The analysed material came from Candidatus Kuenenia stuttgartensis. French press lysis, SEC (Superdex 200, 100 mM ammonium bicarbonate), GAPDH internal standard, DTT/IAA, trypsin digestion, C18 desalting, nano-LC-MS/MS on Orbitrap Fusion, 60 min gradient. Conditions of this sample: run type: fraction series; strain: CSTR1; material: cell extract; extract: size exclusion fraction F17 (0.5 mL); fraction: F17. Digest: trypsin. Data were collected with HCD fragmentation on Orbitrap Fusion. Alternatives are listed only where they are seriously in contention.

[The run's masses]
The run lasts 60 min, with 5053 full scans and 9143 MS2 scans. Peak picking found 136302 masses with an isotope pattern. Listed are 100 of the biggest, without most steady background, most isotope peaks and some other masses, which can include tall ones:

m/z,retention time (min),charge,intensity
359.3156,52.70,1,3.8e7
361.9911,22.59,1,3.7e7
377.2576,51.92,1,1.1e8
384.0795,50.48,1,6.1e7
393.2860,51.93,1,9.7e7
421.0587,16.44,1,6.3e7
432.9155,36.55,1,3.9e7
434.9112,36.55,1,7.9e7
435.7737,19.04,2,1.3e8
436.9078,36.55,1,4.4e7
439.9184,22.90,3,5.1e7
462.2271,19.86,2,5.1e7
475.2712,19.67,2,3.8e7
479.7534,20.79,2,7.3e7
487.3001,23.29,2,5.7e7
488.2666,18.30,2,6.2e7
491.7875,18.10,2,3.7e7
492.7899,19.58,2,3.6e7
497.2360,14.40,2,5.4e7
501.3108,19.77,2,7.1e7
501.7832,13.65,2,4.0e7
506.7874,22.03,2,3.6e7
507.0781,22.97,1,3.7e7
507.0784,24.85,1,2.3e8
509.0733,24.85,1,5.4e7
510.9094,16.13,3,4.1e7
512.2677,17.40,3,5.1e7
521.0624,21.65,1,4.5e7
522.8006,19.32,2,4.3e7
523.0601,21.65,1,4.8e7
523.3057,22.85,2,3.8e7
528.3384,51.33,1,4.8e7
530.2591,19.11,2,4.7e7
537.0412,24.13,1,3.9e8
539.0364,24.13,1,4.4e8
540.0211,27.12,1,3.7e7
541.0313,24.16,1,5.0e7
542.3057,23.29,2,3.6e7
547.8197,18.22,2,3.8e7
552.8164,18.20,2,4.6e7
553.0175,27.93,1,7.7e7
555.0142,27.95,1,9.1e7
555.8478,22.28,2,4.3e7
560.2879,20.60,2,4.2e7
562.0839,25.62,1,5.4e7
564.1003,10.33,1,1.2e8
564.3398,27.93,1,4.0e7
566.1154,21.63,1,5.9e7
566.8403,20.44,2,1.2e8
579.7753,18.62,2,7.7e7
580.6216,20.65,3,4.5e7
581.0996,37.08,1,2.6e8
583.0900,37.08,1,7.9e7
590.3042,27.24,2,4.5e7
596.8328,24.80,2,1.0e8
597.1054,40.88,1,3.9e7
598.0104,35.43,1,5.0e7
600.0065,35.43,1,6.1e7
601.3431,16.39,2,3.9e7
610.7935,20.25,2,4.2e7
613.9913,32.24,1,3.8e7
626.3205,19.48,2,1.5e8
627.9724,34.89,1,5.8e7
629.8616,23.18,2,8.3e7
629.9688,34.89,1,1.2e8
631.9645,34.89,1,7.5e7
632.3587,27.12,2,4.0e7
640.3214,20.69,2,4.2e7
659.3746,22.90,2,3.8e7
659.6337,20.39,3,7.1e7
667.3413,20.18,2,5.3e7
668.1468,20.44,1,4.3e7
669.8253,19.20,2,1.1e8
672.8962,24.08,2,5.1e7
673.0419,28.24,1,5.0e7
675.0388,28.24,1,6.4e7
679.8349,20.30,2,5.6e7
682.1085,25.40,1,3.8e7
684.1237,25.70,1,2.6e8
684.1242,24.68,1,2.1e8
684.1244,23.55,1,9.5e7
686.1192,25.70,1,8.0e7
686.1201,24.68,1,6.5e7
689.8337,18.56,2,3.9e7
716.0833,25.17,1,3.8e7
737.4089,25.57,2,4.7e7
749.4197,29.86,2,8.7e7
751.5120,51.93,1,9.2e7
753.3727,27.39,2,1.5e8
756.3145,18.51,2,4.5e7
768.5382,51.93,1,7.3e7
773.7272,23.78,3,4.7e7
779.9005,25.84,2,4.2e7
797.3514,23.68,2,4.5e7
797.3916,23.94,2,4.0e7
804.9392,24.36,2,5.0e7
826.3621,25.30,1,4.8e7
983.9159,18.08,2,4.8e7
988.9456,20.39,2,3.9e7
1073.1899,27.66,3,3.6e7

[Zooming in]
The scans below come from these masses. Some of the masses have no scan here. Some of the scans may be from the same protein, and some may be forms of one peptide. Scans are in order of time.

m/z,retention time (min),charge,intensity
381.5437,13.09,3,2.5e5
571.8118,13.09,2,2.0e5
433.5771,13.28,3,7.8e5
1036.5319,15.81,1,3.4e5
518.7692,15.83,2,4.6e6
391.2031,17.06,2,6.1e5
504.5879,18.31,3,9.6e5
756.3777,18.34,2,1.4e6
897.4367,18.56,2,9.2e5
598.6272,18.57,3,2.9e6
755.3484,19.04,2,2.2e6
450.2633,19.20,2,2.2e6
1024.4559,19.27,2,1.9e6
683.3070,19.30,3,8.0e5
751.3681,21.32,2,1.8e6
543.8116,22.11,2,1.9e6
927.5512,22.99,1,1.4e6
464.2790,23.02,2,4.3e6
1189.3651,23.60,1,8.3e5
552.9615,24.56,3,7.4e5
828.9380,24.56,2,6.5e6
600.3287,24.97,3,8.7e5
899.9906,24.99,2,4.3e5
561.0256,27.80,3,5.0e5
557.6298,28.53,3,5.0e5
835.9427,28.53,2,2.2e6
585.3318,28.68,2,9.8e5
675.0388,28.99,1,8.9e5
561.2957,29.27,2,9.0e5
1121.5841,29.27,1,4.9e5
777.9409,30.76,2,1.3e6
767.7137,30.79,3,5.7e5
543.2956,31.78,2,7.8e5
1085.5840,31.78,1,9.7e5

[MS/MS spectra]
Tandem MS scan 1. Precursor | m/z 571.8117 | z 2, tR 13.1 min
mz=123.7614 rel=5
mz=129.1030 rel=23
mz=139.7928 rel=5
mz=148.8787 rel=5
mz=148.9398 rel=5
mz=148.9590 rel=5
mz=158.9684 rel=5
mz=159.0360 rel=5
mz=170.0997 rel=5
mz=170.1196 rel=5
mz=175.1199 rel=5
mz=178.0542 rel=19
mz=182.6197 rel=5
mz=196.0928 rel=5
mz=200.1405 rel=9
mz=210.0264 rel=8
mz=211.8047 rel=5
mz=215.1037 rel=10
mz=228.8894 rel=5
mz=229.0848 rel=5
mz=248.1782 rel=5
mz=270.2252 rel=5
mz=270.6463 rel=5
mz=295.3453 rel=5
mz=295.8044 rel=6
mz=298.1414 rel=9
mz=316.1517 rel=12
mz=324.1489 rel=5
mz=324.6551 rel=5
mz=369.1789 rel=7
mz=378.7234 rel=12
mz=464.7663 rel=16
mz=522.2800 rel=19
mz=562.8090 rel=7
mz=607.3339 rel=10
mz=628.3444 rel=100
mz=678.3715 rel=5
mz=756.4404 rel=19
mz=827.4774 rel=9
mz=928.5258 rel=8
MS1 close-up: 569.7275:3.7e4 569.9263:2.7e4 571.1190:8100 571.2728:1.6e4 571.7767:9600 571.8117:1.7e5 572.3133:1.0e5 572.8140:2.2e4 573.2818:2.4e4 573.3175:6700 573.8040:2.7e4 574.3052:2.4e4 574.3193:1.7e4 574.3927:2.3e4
Fragment assignments:
175.1199: y(1)
200.1405: internal AK
215.1037: b(2)
298.1414: b(3)-H2O
316.1517: b(3)
369.1789: b(4)-H2O
378.7234: y(6)^2
464.7663: y(8)^2
522.2800: y(9)^2
562.8090: prec-H2O^2
628.3444: y(5)
756.4404: y(6)
827.4774: y(7)
928.5258: y(8)
Hits:
- VDTAKPENIR [99%]
Source protein: GTPase (KsCSTR_10150, A0A6G7GM15, Kuenenia stuttgartiensis)

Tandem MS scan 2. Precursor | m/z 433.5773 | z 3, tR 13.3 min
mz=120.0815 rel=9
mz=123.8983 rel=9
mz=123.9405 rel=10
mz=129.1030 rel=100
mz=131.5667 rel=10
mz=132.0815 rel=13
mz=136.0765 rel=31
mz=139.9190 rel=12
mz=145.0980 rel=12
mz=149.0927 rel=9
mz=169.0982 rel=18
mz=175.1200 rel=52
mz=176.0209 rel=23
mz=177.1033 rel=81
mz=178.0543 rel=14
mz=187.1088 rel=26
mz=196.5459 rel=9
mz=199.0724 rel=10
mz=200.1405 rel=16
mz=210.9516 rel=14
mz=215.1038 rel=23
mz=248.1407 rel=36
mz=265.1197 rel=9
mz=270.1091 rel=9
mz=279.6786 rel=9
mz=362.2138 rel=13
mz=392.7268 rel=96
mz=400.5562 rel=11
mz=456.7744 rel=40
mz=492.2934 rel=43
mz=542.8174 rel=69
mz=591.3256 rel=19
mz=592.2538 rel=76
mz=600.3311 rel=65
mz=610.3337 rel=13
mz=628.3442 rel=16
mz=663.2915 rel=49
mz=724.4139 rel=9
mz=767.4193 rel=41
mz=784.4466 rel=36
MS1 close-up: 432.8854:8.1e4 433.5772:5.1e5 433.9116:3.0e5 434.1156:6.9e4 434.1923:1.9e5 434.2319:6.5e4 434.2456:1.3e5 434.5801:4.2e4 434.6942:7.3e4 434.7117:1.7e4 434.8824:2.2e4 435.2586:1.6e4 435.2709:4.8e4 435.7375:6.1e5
Against scan 1, this peptide measures about 156.10 Da heavier. Recurring here: scan 1's b(2) and y(1). Moved by the same mass, divided by the ion's charge: that scan's y(5) to 784.4466 (y(6) here), y(6)^2 to 456.7744 (y(7)^2 here), y(8)^2 to 542.8174 (y(9)^2 here), y(9)^2 to 600.3311 (y(10)^2 here).
Fragment assignments:
175.1200: y(1)
187.1088: a(2)
200.1405: internal AK
215.1038: b(2)
279.6786: y(4)^2
362.2138: y(9)^3
392.7268: y(6)^2
400.5562: y(10)^3
456.7744: y(7)^2
492.2934: y(8)^2
542.8174: y(9)^2
591.3256: y(10)-H2O^2
600.3311: y(10)^2
610.3337: internal PENIR
767.4193: y(6)-NH3
784.4466: y(6)
Hits:
- VDTAKPENIRR [99%]
Source protein: GTPase (KsCSTR_10150, A0A6G7GM15, Kuenenia stuttgartiensis)

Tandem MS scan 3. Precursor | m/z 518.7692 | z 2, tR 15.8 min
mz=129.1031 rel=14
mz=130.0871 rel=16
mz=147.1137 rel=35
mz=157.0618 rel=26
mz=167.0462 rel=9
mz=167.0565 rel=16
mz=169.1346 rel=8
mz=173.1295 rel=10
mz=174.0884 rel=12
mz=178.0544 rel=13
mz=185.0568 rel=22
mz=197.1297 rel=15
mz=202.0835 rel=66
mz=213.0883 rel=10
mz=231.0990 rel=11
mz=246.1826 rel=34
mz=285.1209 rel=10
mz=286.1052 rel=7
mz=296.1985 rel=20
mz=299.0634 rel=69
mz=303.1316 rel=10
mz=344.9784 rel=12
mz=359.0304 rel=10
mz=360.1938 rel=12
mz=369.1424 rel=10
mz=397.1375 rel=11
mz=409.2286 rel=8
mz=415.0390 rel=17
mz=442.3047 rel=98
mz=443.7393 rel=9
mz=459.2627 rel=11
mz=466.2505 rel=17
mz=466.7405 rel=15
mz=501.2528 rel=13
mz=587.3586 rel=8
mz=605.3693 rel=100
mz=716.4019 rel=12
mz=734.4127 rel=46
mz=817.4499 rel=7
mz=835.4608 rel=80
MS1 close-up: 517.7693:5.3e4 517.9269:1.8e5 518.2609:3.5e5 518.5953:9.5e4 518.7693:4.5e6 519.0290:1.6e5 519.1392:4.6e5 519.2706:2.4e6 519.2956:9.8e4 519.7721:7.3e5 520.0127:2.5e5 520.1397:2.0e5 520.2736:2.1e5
Fragment assignments:
129.1031: y(1)-H2O
130.0871: y(1)-NH3
147.1137: y(1)
169.1346: internal PV-CO
174.0884: a(2)
185.0568: b(2)-NH3
197.1297: internal PV
202.0835: b(2)
213.0883: internal TE-H2O
231.0990: internal TE
246.1826: y(2)
285.1209: b(3)-H2O
286.1052: b(3)-NH3
296.1985: internal PVV
303.1316: b(3)
360.1938: internal YPV
409.2286: y(7)-H2O^2
442.3047: y(4)
459.2627: internal YPVV
466.2505: y(8)-H2O^2
466.7405: y(8)-NH3^2
605.3693: y(5)
716.4019: y(6)-H2O
734.4127: y(6)
817.4499: y(7)-H2O
835.4608: y(7)
Hits:
- SNTEYPVVK [99%]
Source protein: Putative small heat shock protein (hsp, Q1PVQ3, Kuenenia stuttgartiensis)

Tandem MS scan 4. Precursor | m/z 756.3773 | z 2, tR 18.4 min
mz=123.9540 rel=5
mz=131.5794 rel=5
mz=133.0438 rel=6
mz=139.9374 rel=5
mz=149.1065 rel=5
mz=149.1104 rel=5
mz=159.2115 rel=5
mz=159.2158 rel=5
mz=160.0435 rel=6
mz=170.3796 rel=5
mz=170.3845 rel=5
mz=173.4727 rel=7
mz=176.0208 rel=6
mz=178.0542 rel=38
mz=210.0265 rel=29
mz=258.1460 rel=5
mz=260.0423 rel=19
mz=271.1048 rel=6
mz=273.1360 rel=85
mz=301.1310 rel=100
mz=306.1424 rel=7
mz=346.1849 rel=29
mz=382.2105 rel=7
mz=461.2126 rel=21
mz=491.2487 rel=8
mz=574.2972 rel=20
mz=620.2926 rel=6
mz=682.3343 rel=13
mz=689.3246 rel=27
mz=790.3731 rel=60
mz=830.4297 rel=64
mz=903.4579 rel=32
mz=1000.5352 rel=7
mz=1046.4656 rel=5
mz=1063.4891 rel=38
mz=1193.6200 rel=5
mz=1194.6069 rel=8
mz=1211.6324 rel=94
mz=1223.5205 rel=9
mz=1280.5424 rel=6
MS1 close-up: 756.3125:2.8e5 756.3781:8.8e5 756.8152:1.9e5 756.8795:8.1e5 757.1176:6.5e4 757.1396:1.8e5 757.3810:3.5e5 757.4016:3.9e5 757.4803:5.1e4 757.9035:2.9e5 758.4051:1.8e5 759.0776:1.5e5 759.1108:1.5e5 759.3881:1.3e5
Fragment assignments:
258.1460: y(2)-NH3
273.1360: a(2)
301.1310: b(2)
382.2105: internal PNGI
491.2487: y(4)
620.2926: y(5)
682.3343: b(6)
830.4297: y(7)
1000.5352: y(9)
1193.6200: y(11)-H2O
1194.6069: y(11)-NH3
1211.6324: y(11)
Hits:
- HYPNGIPIESEQK [90%]
Source protein: GTPase (KsCSTR_10150, A0A6G7GM15, Kuenenia stuttgartiensis)
Further peaks fit a co-eluting peptide: SGSGC(cam)C(cam)LTDIDGNR, 2+, precursor 756.31. Ions: y(3) 346.1849, y(4) 461.2126, y(5) 574.2972, y(6) 689.3246, y(7) 790.3731, y(8) 903.4579, y(9) 1063.4891, y(10) 1223.5205, y(11) 1280.5424

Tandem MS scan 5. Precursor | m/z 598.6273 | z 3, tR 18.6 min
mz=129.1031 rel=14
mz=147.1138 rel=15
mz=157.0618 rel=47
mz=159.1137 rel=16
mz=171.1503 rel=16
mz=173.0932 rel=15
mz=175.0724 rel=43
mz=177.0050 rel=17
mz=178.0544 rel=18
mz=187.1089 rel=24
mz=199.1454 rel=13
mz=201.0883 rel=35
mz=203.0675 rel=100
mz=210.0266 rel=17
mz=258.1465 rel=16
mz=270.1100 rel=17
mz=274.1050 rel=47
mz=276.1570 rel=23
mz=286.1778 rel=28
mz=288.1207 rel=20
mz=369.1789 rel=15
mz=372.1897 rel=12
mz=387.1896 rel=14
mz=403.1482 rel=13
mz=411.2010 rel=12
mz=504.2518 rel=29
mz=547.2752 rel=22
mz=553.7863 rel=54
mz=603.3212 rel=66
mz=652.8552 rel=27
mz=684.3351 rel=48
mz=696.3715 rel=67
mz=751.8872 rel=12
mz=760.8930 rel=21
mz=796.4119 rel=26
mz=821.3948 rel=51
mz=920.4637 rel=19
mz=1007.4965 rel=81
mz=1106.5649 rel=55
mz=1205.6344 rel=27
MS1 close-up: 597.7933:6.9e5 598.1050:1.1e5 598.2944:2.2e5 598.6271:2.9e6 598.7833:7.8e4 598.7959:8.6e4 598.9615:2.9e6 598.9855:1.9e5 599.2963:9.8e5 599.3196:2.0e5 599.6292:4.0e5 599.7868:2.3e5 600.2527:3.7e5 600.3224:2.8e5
Fragment assignments:
129.1031: y(1)-H2O
147.1138: y(1)
159.1137: internal SV-CO
171.1503: internal VV-CO
173.0932: internal AE-CO
175.0724: a(2)
187.1089: internal SV
199.1454: internal VV
201.0883: internal AE
203.0675: b(2)
258.1465: y(2)-H2O
270.1100: internal AES-H2O
274.1050: b(3)
276.1570: y(2)
286.1778: internal SVV
288.1207: internal AES
387.1896: y(3)-H2O
403.1482: b(4)
411.2010: y(7)^2
504.2518: y(9)^2
547.2752: y(5)
553.7863: y(10)^2
603.3212: y(11)^2
652.8552: y(12)^2
684.3351: y(6)
696.3715: y(13)^2
751.8872: y(14)-H2O^2
760.8930: y(14)^2
796.4119: y(15)^2
821.3948: y(7)
920.4637: y(8)
1007.4965: y(9)
1106.5649: y(10)
1205.6344: y(11)
Hits:
- SDAESVVVSVHHAAEEK [99%]
Source protein: Large ribosomal subunit protein bL25 (RplY, Q1Q7H1, Kuenenia stuttgartiensis)

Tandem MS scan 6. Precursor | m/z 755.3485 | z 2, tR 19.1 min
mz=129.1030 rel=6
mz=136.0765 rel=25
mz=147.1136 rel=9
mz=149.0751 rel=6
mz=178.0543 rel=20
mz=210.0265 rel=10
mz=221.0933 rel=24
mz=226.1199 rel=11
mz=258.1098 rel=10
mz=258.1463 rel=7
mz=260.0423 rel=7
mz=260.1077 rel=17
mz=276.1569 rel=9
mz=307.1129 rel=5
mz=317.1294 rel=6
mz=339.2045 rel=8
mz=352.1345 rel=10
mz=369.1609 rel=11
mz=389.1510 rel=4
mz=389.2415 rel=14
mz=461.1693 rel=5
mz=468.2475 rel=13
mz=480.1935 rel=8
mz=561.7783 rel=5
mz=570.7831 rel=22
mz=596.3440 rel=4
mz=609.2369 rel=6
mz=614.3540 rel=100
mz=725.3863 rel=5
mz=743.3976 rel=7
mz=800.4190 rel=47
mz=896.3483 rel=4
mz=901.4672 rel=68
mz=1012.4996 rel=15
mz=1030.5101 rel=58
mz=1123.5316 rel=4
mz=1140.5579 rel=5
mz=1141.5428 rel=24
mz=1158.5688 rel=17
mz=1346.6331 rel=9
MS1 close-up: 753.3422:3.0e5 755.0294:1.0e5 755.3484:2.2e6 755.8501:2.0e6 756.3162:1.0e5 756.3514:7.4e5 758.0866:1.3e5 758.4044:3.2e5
Fragment assignments:
129.1030: y(1)-H2O
136.0765: immonium Y
147.1136: y(1)
221.0933: b(2)
226.1199: internal PQ
258.1098: internal QE
258.1463: y(2)-H2O
260.1077: internal MQ
276.1569: y(2)
317.1294: internal GMQ
339.2045: internal PQL
352.1345: b(3)
389.1510: internal MQE
389.2415: y(3)
468.2475: internal EPQL
480.1935: b(4)
570.7831: y(10)-H2O^2
596.3440: y(5)-H2O
609.2369: b(5)
614.3540: y(5)
725.3863: y(6)-H2O
743.3976: y(6)
800.4190: y(7)
896.3483: b(8)
901.4672: y(8)
1012.4996: y(9)-H2O
1030.5101: y(9)
1140.5579: y(10)-H2O
1141.5428: y(10)-NH3
1158.5688: y(10)
1346.6331: y(12)
Hits:
- YGMQETGEPQLEK [99%]
Source protein: GTPase (KsCSTR_10150, A0A6G7GM15, Kuenenia stuttgartiensis)

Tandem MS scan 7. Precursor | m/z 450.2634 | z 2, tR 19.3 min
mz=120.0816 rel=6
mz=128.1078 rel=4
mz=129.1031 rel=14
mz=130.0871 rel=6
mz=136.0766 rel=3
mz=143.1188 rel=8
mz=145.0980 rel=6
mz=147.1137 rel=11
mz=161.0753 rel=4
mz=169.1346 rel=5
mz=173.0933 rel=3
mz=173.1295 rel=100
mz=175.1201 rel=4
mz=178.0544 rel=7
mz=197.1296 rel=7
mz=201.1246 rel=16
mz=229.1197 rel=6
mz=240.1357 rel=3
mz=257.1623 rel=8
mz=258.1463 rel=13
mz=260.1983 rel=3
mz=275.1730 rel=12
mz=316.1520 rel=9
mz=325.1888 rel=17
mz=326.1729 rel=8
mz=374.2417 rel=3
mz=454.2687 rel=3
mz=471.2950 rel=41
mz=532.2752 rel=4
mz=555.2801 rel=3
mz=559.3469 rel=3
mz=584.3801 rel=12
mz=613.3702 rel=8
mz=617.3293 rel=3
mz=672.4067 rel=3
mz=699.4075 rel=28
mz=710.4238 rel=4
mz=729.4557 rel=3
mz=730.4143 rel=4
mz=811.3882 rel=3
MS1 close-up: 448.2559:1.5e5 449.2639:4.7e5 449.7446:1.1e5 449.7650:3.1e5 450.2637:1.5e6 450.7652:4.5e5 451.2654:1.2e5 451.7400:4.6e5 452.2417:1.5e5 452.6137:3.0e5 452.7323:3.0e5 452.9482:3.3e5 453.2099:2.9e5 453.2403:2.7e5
Fragment assignments:
129.1031: y(1)-H2O
130.0871: y(1)-NH3
147.1137: y(1)
169.1346: internal PV-CO
173.1295: a(2)
197.1296: internal PV
201.1246: b(2)
229.1197: internal ID
257.1623: y(2)-H2O
258.1463: y(2)-NH3
275.1730: y(2)
316.1520: b(3)
325.1888: internal PVQ
326.1729: internal DLP
374.2417: y(3)
454.2687: y(4)-NH3
471.2950: y(4)
584.3801: y(5)
699.4075: y(6)
Hits:
- SIDLPVQK [99%]
Source protein: Putative GDP-perosamine synthase (rfbE_3, A0A2C9CI96, Kuenenia stuttgartiensis)

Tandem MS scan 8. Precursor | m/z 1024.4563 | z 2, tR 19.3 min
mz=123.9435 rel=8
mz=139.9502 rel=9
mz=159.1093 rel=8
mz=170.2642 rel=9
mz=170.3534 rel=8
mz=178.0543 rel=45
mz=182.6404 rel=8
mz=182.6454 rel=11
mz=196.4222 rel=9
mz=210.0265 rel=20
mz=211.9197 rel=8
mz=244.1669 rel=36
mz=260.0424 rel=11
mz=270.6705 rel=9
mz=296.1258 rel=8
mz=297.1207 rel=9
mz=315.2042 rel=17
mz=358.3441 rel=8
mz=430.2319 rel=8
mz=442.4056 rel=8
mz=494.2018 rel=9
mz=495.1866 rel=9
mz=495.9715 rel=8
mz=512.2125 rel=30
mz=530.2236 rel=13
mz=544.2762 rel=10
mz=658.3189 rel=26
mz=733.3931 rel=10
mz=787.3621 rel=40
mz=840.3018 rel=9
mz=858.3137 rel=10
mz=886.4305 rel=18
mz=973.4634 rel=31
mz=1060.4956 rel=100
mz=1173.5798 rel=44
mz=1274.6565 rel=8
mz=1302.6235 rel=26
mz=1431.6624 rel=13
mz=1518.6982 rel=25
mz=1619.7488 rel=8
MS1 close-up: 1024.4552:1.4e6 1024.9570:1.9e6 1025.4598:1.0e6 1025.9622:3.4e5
Fragment assignments:
244.1669: y(2)
297.1207: b(3)-H2O
315.2042: y(3)
430.2319: y(4)
512.2125: b(5)-H2O
530.2236: b(5)
544.2762: y(5)
658.3189: y(6)
787.3621: y(7)
858.3137: b(8)-NH3
886.4305: y(8)
973.4634: y(9)
1060.4956: y(10)
1173.5798: y(11)
1302.6235: y(12)
1431.6624: y(13)
1518.6982: y(14)
1619.7488: y(15)
Hits:
- EANNTSEEISSVENNDAPK [99%]
Source protein: Putative VacJ lipoprotein (vacJ, Q1Q2A2, Kuenenia stuttgartiensis)

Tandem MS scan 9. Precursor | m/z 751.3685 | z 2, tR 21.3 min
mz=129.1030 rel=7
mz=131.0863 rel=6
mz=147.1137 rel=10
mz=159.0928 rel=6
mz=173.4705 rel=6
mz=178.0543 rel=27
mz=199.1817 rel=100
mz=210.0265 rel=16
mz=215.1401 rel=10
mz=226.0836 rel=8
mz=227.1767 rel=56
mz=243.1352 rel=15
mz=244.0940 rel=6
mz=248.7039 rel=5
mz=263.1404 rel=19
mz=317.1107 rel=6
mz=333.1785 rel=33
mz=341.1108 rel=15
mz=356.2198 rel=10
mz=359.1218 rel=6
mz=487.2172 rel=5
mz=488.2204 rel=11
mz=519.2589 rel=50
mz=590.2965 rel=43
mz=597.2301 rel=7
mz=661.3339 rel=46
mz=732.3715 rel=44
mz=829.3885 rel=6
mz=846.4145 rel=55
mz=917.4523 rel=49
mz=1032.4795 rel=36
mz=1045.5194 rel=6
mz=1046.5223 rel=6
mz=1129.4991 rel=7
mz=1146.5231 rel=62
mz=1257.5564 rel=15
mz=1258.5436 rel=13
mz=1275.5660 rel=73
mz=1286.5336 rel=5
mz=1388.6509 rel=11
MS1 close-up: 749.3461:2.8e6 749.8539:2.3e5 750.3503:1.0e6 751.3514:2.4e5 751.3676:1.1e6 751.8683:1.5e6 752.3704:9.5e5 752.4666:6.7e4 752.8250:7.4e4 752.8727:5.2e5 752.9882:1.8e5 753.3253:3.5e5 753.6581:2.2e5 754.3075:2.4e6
Fragment assignments:
129.1030: y(1)-H2O
147.1137: y(1)
159.0928: immonium W
199.1817: a(2)
215.1401: internal LE-CO
226.0836: internal EN-H2O
227.1767: b(2)
243.1352: internal LE
244.0940: internal EN
333.1785: y(3)
341.1108: internal END-H2O
356.2198: b(3)
359.1218: internal END
519.2589: y(4)
590.2965: y(5)
661.3339: y(6)
732.3715: y(7)
829.3885: y(8)-NH3
846.4145: y(8)
917.4523: y(9)
1032.4795: y(10)
1129.4991: y(11)-NH3
1146.5231: y(11)
1257.5564: y(12)-H2O
1258.5436: y(12)-NH3
1275.5660: y(12)
1388.6509: y(13)
Hits:
- ILENDANAAAWGEK [99%]
Source protein: Glucokinase (GLK, Q1Q3C7, Kuenenia stuttgartiensis)

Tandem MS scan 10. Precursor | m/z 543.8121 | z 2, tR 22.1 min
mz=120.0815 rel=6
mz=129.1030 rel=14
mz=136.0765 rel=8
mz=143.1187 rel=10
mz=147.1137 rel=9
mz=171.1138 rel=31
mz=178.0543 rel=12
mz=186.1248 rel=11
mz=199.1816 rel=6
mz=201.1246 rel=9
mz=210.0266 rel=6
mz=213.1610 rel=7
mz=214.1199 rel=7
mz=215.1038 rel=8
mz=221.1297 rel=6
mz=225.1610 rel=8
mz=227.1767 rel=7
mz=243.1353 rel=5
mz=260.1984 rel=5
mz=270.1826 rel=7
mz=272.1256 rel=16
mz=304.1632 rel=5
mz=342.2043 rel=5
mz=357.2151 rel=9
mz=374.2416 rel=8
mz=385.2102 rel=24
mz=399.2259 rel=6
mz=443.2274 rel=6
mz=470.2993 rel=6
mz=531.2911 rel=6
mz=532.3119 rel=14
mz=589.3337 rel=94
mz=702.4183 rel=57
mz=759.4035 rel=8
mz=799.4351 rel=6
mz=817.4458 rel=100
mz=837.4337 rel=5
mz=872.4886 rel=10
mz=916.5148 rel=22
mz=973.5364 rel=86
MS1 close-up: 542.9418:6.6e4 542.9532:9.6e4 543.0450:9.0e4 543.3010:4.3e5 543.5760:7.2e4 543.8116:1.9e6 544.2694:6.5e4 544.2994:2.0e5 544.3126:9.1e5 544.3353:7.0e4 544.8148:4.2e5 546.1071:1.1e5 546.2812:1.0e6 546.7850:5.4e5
Fragment assignments:
129.1030: y(1)-H2O
143.1187: a(2)
147.1137: y(1)
171.1138: b(2)
215.1038: internal VD
260.1984: y(2)
270.1826: b(3)
272.1256: internal GVD
357.2151: y(3)-NH3
374.2416: y(3)
385.2102: b(4)
532.3119: y(5)
589.3337: y(6)
702.4183: y(7)
799.4351: y(8)-H2O
817.4458: y(8)
916.5148: y(9)
973.5364: y(10)
Hits:
- IGVDLGGTNLK [99%]
Source protein: Glucokinase (GLK, Q1Q3C7, Kuenenia stuttgartiensis)

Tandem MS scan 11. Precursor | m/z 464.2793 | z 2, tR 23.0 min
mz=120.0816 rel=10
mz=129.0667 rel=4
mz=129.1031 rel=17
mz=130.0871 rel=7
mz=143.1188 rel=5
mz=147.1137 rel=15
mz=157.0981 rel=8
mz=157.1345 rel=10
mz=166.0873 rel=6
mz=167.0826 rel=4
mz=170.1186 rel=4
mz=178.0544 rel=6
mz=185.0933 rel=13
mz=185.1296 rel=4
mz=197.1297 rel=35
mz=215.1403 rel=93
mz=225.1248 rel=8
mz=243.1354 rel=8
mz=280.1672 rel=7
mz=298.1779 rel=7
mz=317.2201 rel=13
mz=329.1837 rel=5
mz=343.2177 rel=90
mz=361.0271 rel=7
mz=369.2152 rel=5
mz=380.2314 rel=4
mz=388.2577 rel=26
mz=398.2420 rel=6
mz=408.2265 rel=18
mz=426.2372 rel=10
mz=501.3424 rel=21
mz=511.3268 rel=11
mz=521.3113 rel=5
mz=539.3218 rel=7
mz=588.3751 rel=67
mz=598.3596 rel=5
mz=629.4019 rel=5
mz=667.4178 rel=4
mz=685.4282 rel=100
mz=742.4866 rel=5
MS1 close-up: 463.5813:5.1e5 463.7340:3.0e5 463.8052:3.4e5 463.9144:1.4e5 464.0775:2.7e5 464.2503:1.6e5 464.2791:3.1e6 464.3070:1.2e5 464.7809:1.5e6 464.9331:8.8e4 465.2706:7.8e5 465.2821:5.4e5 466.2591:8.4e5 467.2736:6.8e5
Fragment assignments:
129.0667: internal AG
129.1031: y(1)-H2O
130.0871: y(1)-NH3
147.1137: y(1)
157.0981: internal PS-CO
157.1345: internal IA-CO
167.0826: internal PS-H2O
185.0933: internal PS
185.1296: internal IA
215.1403: a(2)
225.1248: b(2)-H2O
243.1354: b(2)
280.1672: internal LPS-H2O
298.1779: internal LPS
317.2201: y(3)
329.1837: internal SIAG
343.2177: y(7)^2
369.2152: internal PSIA
388.2577: y(4)
426.2372: internal PSIAG
501.3424: y(5)
539.3218: internal PSIAGI
588.3751: y(6)
667.4178: y(7)-H2O
685.4282: y(7)
Hits:
- ELPSIAGIK [99%]
Source protein: Large ribosomal subunit protein bL25 (RplY, Q1Q7H1, Kuenenia stuttgartiensis)

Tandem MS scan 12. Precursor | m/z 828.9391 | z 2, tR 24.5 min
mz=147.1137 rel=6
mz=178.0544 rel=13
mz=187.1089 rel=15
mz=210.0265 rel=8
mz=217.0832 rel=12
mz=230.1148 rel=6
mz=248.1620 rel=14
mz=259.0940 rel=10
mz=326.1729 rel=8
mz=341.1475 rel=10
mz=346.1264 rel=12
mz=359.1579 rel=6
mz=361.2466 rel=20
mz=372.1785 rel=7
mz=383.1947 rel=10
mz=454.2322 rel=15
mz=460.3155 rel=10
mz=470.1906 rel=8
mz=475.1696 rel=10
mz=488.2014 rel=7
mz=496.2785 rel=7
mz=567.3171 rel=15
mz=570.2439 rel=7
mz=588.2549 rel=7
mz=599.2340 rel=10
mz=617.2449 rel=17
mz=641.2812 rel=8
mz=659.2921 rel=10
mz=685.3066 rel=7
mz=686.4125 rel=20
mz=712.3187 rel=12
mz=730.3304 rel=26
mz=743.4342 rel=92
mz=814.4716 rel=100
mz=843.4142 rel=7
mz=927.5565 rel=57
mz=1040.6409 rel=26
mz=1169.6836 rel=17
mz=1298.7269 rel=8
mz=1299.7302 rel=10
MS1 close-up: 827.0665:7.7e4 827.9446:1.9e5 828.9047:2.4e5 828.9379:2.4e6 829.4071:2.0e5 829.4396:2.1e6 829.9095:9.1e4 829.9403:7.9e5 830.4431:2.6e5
Fragment assignments:
147.1137: y(1)
217.0832: internal SE
230.1148: b(3)
248.1620: y(2)
259.0940: internal EE
326.1729: internal PEV
341.1475: b(4)-H2O
346.1264: internal SEE
359.1579: b(4)
361.2466: y(3)
372.1785: internal EEL
383.1947: internal GPEV
460.3155: y(4)
470.1906: b(5)-H2O
475.1696: internal SEEE
488.2014: b(5)
599.2340: b(6)-H2O
617.2449: b(6)
686.4125: y(6)
712.3187: b(7)-H2O
730.3304: b(7)
743.4342: y(7)
814.4716: y(8)
843.4142: b(8)
927.5565: y(9)
1040.6409: y(10)
1169.6836: y(11)
1298.7269: y(12)
1299.7302: y(12) isotope
Hits:
- AASEEELIAGPEVITK [99%]
Source protein: Large ribosomal subunit protein bL25 (RplY, Q1Q7H1, Kuenenia stuttgartiensis)

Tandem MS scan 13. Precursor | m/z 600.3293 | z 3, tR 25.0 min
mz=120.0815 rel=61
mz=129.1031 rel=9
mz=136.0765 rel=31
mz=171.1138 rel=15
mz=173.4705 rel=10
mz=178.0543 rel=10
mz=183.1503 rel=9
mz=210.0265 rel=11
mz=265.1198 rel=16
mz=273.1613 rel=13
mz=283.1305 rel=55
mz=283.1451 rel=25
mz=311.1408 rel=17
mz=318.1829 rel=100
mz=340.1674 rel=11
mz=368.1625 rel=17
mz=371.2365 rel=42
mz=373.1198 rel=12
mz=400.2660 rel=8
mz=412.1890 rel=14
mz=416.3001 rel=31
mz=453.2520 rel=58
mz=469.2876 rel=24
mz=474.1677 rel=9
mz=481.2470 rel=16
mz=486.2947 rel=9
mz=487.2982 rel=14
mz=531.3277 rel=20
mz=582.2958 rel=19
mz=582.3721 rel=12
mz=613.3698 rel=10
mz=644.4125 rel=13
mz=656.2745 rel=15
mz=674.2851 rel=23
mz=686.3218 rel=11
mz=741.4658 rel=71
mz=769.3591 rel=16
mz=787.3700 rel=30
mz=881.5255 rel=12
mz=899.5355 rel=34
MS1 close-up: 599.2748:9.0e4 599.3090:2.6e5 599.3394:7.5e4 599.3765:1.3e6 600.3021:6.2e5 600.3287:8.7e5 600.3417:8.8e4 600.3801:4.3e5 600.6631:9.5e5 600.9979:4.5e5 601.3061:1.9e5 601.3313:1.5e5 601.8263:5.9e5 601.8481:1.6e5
Fragment assignments:
129.1031: y(1)-H2O
171.1138: a(2)
371.2365: y(6)^2
373.1198: internal PC(cam)D
416.3001: y(3)
474.1677: b(4)
531.3277: y(4)
644.4125: y(5)
656.2745: b(6)-H2O
674.2851: b(6)
686.3218: internal PC(cam)DTVL
741.4658: y(6)
769.3591: b(7)-H2O
787.3700: b(7)
881.5255: y(8)-H2O
899.5355: y(8)
Hits:
- TPC(cam)DTVLIGTPIDLRK [99%]
Source protein: GTPase (KsCSTR_10150, A0A6G7GM15, Kuenenia stuttgartiensis)

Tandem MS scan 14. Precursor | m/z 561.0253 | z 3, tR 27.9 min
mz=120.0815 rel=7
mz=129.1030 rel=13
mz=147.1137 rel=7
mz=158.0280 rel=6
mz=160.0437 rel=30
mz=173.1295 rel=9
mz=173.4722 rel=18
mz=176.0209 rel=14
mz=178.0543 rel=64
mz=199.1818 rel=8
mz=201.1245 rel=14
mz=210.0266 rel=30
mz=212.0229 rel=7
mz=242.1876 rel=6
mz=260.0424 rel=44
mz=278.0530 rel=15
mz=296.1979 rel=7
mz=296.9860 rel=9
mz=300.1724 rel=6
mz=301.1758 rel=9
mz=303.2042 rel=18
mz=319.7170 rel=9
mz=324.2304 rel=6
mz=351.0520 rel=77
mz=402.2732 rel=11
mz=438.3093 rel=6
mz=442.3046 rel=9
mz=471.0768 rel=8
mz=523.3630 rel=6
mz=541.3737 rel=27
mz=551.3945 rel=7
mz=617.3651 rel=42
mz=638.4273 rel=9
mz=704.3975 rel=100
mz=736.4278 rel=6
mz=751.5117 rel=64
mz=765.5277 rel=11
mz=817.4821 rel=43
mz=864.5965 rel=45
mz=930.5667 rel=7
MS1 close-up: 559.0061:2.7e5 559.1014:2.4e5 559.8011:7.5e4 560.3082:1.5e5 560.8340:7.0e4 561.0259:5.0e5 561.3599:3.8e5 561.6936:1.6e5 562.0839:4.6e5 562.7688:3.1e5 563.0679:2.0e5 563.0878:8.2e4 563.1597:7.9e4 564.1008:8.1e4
Fragment assignments:
129.1030: y(1)-H2O
147.1137: y(1)
173.1295: a(2)
201.1245: b(2)
242.1876: internal LK
296.1979: b(3)-H2O
303.2042: y(3)
319.7170: b(6)^2
324.2304: internal PII
402.2732: y(4)
438.3093: internal LKVP
442.3046: b(4)
523.3630: b(5)-H2O
541.3737: b(5)
617.3651: y(7)
638.4273: b(6)
704.3975: y(8)
751.5117: b(7)
817.4821: y(9)
864.5965: b(8)
930.5667: y(10)
Hits:
- VTLKVPIILSGSAVGVK [99%]
Source protein: Large ribosomal subunit protein bL25 (RplY, Q1Q7H1, Kuenenia stuttgartiensis)

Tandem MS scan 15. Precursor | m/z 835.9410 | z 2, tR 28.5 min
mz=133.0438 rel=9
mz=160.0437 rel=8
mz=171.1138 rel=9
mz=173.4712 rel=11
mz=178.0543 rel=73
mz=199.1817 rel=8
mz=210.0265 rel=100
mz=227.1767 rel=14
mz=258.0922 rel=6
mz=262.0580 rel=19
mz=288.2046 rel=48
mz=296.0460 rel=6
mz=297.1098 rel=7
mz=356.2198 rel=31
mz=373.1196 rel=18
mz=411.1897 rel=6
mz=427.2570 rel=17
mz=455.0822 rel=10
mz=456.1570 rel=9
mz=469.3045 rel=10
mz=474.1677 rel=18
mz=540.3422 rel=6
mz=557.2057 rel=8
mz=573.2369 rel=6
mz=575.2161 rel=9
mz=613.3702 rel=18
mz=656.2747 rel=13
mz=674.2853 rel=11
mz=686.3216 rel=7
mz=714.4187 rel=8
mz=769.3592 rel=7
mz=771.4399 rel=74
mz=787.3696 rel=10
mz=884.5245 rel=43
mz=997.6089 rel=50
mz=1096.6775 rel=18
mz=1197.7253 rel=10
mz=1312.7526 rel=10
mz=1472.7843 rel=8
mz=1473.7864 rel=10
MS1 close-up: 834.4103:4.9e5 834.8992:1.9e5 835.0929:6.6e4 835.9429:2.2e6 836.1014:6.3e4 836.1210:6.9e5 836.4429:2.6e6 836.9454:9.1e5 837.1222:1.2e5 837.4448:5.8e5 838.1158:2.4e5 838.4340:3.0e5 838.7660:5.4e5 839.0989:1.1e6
Relative to scan 13, this peptide measures about 128.10 Da lighter. Shared peaks include scan 13's b(4), b(6) and b(7). Shifted by that mass: that scan's y(3) to 288.2046 (y(2) here), y(6) to 613.3702 (y(5) here), y(8) to 771.4399 (y(7) here).
Fragment assignments:
133.0438: immonium C(cam)
171.1138: a(2)
199.1817: internal LI-CO
227.1767: internal LI
258.0922: internal PC(cam)
288.2046: y(2)
373.1196: internal PC(cam)D
456.1570: b(4)-H2O
474.1677: b(4)
557.2057: b(5)-H2O
573.2369: internal PC(cam)DTV
575.2161: b(5)
613.3702: y(5)
656.2747: b(6)-H2O
674.2853: b(6)
686.3216: internal PC(cam)DTVL
714.4187: y(6)
769.3592: b(7)-H2O
771.4399: y(7)
787.3696: b(7)
884.5245: y(8)
997.6089: y(9)
1096.6775: y(10)
1197.7253: y(11)
1312.7526: y(12)
1472.7843: y(13)
1473.7864: y(13) isotope
Hits:
- TPC(cam)DTVLIGTPIDLR [99%]
Source protein: GTPase (KsCSTR_10150, A0A6G7GM15, Kuenenia stuttgartiensis)

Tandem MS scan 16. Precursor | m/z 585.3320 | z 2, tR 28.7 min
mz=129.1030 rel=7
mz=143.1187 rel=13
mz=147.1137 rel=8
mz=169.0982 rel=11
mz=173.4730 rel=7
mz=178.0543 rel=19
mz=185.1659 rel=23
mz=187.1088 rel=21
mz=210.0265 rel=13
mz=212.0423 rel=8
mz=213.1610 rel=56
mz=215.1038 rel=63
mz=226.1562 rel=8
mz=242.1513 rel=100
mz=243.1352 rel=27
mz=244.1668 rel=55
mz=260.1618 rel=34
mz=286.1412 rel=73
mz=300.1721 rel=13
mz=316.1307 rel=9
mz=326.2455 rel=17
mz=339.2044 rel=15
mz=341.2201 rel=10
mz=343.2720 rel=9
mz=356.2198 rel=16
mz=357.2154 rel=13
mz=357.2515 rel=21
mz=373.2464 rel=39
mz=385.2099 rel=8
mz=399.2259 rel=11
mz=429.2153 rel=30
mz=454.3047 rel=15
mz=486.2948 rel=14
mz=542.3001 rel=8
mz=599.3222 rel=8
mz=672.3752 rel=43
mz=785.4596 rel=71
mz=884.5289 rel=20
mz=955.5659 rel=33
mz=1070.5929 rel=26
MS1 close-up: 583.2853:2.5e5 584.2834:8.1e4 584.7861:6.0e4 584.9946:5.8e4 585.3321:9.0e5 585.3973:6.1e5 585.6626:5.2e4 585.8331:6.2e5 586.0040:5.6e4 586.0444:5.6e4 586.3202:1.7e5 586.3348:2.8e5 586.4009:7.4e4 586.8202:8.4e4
Fragment assignments:
129.1030: y(1)-H2O
147.1137: y(1)
185.1659: internal VL-CO
187.1088: a(2)
213.1610: internal VL
215.1038: b(2)
226.1562: y(2)-H2O
243.1352: internal EL
244.1668: y(2)
286.1412: b(3)
300.1721: internal LW
316.1307: internal WE
357.2154: a(4)
357.2515: y(3)
385.2099: b(4)
399.2259: internal DAVL
429.2153: internal LWE
486.2948: y(4)
542.3001: internal LWEL
672.3752: y(5)
785.4596: y(6)
884.5289: y(7)
955.5659: y(8)
1070.5929: y(9)
Hits:
- VDAVLWELPK [99%]
Source protein: acetate--CoA ligase (acsA_1, A0A2C9CIE3, Kuenenia stuttgartiensis)

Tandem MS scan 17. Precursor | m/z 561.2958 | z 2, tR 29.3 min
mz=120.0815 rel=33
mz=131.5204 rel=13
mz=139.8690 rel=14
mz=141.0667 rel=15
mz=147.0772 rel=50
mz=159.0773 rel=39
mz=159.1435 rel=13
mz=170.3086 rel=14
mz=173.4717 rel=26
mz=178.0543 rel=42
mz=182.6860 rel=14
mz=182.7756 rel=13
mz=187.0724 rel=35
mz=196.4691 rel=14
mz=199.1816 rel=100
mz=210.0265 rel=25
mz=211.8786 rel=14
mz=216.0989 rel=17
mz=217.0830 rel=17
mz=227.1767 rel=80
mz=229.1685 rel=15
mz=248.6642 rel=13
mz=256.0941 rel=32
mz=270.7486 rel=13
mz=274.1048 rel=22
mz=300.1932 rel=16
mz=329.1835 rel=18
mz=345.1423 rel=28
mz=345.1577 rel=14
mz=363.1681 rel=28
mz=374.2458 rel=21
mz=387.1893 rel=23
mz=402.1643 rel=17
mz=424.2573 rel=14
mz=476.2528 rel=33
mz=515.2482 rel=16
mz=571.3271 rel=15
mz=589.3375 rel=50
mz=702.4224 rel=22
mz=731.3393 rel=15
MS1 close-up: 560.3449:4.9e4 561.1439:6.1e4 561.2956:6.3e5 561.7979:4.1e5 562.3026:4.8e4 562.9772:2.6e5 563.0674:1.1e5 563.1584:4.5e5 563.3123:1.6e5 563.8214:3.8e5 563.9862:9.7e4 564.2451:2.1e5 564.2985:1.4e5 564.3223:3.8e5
Fragment assignments:
120.0815: immonium F
141.0667: internal GT-H2O
147.0772: y(2)
159.0773: internal GT
187.0724: internal DA
199.1816: a(2)
216.0989: internal SQ
217.0830: internal TD
227.1767: b(2)
256.0941: internal GTD-H2O
274.1048: internal GTD
329.1835: internal SQL
345.1423: y(4)-H2O
345.1577: internal FSQ-H2O
363.1681: internal FSQ
374.2458: b(3)
387.1893: internal LGTD
402.1643: y(5)-H2O
476.2528: internal LFSQ
515.2482: y(6)-H2O
571.3271: b(5)-H2O
589.3375: b(5)
702.4224: b(6)
Hits:
- ILFSQLGTDAG [99%]
Source protein: Glucokinase (GLK, Q1Q3C7, Kuenenia stuttgartiensis)

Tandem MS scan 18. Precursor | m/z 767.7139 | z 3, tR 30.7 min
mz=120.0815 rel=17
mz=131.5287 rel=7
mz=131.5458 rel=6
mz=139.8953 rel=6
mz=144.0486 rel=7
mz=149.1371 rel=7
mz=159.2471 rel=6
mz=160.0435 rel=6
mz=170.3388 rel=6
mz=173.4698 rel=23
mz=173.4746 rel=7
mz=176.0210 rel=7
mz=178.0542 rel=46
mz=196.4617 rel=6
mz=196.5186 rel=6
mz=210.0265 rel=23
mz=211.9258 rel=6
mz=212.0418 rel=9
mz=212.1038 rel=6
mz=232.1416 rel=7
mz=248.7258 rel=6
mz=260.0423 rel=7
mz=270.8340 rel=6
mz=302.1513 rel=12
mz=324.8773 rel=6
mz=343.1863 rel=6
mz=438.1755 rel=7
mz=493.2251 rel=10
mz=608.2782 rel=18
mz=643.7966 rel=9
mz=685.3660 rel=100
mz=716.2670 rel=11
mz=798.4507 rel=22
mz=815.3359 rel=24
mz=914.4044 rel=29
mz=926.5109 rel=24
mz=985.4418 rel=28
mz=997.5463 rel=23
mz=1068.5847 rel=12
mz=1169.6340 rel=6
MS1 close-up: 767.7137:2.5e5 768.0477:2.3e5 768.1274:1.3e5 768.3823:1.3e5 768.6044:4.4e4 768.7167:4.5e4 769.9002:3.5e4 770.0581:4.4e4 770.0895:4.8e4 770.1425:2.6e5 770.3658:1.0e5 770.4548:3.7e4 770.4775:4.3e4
Fragment assignments:
120.0815: immonium F
212.1038: internal PN
232.1416: y(2)
343.1863: y(6)^2
438.1755: b(4)
493.2251: b(9)^2
608.2782: b(11)-H2O^2
643.7966: b(12)-H2O^2
685.3660: y(6)
716.2670: b(6)
798.4507: y(7)
815.3359: b(7)
914.4044: b(8)
926.5109: y(8)
985.4418: b(9)
997.5463: y(9)
1068.5847: y(10)
1169.6340: y(11)
Hits:
- DNHAYDVVAFTAAQIPNIEGR [99%]
Source protein: GTPase (KsCSTR_10150, A0A6G7GM15, Kuenenia stuttgartiensis)

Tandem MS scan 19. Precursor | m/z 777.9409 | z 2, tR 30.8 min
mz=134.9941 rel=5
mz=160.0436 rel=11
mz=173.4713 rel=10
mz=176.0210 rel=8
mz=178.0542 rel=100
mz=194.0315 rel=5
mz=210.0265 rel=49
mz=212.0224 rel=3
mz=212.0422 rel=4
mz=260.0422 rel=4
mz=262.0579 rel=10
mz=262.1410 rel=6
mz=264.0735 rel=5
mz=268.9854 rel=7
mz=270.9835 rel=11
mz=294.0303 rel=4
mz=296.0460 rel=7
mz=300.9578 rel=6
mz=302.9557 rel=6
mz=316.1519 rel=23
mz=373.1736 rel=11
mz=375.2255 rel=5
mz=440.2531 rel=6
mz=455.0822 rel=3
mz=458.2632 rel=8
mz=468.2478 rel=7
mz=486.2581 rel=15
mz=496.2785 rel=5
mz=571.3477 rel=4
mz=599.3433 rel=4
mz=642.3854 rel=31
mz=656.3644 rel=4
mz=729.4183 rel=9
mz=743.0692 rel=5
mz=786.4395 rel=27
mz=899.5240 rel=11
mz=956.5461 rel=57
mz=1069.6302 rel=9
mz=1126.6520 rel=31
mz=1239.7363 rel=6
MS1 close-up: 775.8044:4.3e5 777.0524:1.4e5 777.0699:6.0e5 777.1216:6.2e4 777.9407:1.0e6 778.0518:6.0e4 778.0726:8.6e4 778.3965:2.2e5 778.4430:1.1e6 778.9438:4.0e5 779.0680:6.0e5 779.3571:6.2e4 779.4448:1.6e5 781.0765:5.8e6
Fragment assignments:
262.1410: y(2)
316.1519: b(3)
375.2255: y(3)
458.2632: a(5)
468.2478: b(5)-H2O
486.2581: b(5)
496.2785: internal PGLID
571.3477: a(6)
599.3433: b(6)
642.3854: y(6)
656.3644: b(7)
729.4183: y(7)
786.4395: y(8)
899.5240: y(9)
956.5461: y(10)
1069.6302: y(11)
1126.6520: y(12)
1239.7363: y(13)
Hits:
- SDILGIGLGSPGLIDK [99%]
Source protein: Glucokinase (GLK, Q1Q3C7, Kuenenia stuttgartiensis)

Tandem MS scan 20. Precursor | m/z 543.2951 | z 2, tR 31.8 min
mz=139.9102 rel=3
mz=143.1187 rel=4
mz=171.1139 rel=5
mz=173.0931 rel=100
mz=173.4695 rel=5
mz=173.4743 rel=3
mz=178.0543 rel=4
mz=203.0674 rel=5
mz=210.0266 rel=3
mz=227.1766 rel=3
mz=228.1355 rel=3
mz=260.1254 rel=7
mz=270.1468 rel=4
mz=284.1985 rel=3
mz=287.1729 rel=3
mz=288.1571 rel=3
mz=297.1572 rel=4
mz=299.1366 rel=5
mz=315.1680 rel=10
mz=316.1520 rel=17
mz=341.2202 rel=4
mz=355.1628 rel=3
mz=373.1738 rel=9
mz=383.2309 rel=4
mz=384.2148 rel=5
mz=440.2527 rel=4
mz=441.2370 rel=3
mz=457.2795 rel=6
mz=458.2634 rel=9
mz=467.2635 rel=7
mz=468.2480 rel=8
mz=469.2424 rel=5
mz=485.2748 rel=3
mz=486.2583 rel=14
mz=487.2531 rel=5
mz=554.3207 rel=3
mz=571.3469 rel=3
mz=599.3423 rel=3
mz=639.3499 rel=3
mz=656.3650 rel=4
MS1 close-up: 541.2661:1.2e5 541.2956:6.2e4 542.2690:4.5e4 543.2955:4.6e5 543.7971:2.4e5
Compared with scan 19, this peptide measures about 469.29 Da lighter. Recurring here: that scan's b(3), b(5), b(6) and b(7). Moved by the same mass: that scan's y(6) to 173.0931 (y(2) here), y(7) to 260.1254 (y(3) here), y(10) to 487.2531 (y(6) here).
Fragment assignments:
143.1187: internal LG-CO
171.1139: internal LG
173.0931: y(2)
203.0674: b(2)
227.1766: internal IL
228.1355: internal GIG
260.1254: y(3)
284.1985: internal ILG
288.1571: a(3)
299.1366: y(4)-H2O
315.1680: internal GLGS
316.1520: b(3)
341.2202: internal LGIG
458.2634: a(5)
468.2480: b(5)-H2O
469.2424: y(6)-H2O
486.2583: b(5)
487.2531: y(6)
571.3469: a(6)
599.3423: b(6)
639.3499: y(8)-H2O
656.3650: b(7)
Hits:
- SDILGIGLGSPG [95%]
Source protein: Glucokinase (GLK, Q1Q3C7, Kuenenia stuttgartiensis)

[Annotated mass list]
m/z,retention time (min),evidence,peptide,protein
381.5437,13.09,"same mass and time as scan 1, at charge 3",VDTAKPENIR,GTPase (A0A6G7GM15)
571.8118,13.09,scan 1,VDTAKPENIR,GTPase (A0A6G7GM15)
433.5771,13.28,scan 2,VDTAKPENIRR,GTPase (A0A6G7GM15)
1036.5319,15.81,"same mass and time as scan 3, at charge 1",SNTEYPVVK,hsp
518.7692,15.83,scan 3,SNTEYPVVK,hsp
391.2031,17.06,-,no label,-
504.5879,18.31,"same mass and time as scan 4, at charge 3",HYPNGIPIESEQK,GTPase (A0A6G7GM15)
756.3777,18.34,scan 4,HYPNGIPIESEQK,GTPase (A0A6G7GM15)
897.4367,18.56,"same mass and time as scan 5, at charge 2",SDAESVVVSVHHAAEEK,RplY
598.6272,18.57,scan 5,SDAESVVVSVHHAAEEK,RplY
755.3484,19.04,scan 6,YGMQETGEPQLEK,GTPase (A0A6G7GM15)
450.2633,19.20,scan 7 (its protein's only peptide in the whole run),SIDLPVQK,Putative GDP-perosamine synthase (A0A2C9CI96) (rests on one peptide)
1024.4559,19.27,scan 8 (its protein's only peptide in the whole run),EANNTSEEISSVENNDAPK,vacJ (rests on one peptide)
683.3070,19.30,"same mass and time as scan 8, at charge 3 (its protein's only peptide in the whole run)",EANNTSEEISSVENNDAPK,vacJ (rests on one peptide)
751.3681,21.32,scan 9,ILENDANAAAWGEK,GLK
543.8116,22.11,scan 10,IGVDLGGTNLK,GLK
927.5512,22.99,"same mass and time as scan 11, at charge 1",ELPSIAGIK,RplY
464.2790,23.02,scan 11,ELPSIAGIK,RplY
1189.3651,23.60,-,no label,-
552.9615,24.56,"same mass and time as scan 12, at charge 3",AASEEELIAGPEVITK,RplY
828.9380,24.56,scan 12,AASEEELIAGPEVITK,RplY
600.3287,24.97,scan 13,TPC(cam)DTVLIGTPIDLRK,GTPase (A0A6G7GM15)
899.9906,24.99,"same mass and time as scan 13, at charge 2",TPC(cam)DTVLIGTPIDLRK,GTPase (A0A6G7GM15)
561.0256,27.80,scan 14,VTLKVPIILSGSAVGVK,RplY
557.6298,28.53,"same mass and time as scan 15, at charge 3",TPC(cam)DTVLIGTPIDLR,GTPase (A0A6G7GM15)
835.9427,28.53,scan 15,TPC(cam)DTVLIGTPIDLR,GTPase (A0A6G7GM15)
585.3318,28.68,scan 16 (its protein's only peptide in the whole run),VDAVLWELPK,acetate--CoA ligase (A0A2C9CIE3) (rests on one peptide)
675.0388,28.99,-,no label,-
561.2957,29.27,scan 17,ILFSQLGTDAG,GLK
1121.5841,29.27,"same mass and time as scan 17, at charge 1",ILFSQLGTDAG,GLK
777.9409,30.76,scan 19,SDILGIGLGSPGLIDK,GLK
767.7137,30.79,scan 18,DNHAYDVVAFTAAQIPNIEGR,GTPase (A0A6G7GM15)
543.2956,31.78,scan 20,SDILGIGLGSPG,GLK
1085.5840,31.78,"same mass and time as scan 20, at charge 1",SDILGIGLGSPG,GLK

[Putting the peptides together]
- Scans 1, 2, 4, 6, 13, 15 and 18: 7 peptides of GTPase (KsCSTR_10150, A0A6G7GM15, Kuenenia stuttgartiensis). These scans cover residues 26-46, 56-68, 272-282, 392-407 and 420-432 of its 444 residues.
- Scans 5, 11, 12 and 14: 4 peptides of Large ribosomal subunit protein bL25 (RplY, Q1Q7H1, Kuenenia stuttgartiensis). These scans cover residues 99-115, 157-165 and 168-200 of its 212 residues.
- Scans 9, 10, 17, 19 and 20: 5 peptides of Glucokinase (GLK, Q1Q3C7, Kuenenia stuttgartiensis). These scans cover residues 9-19, 66-81, 113-126 and 296-306 of its 322 residues.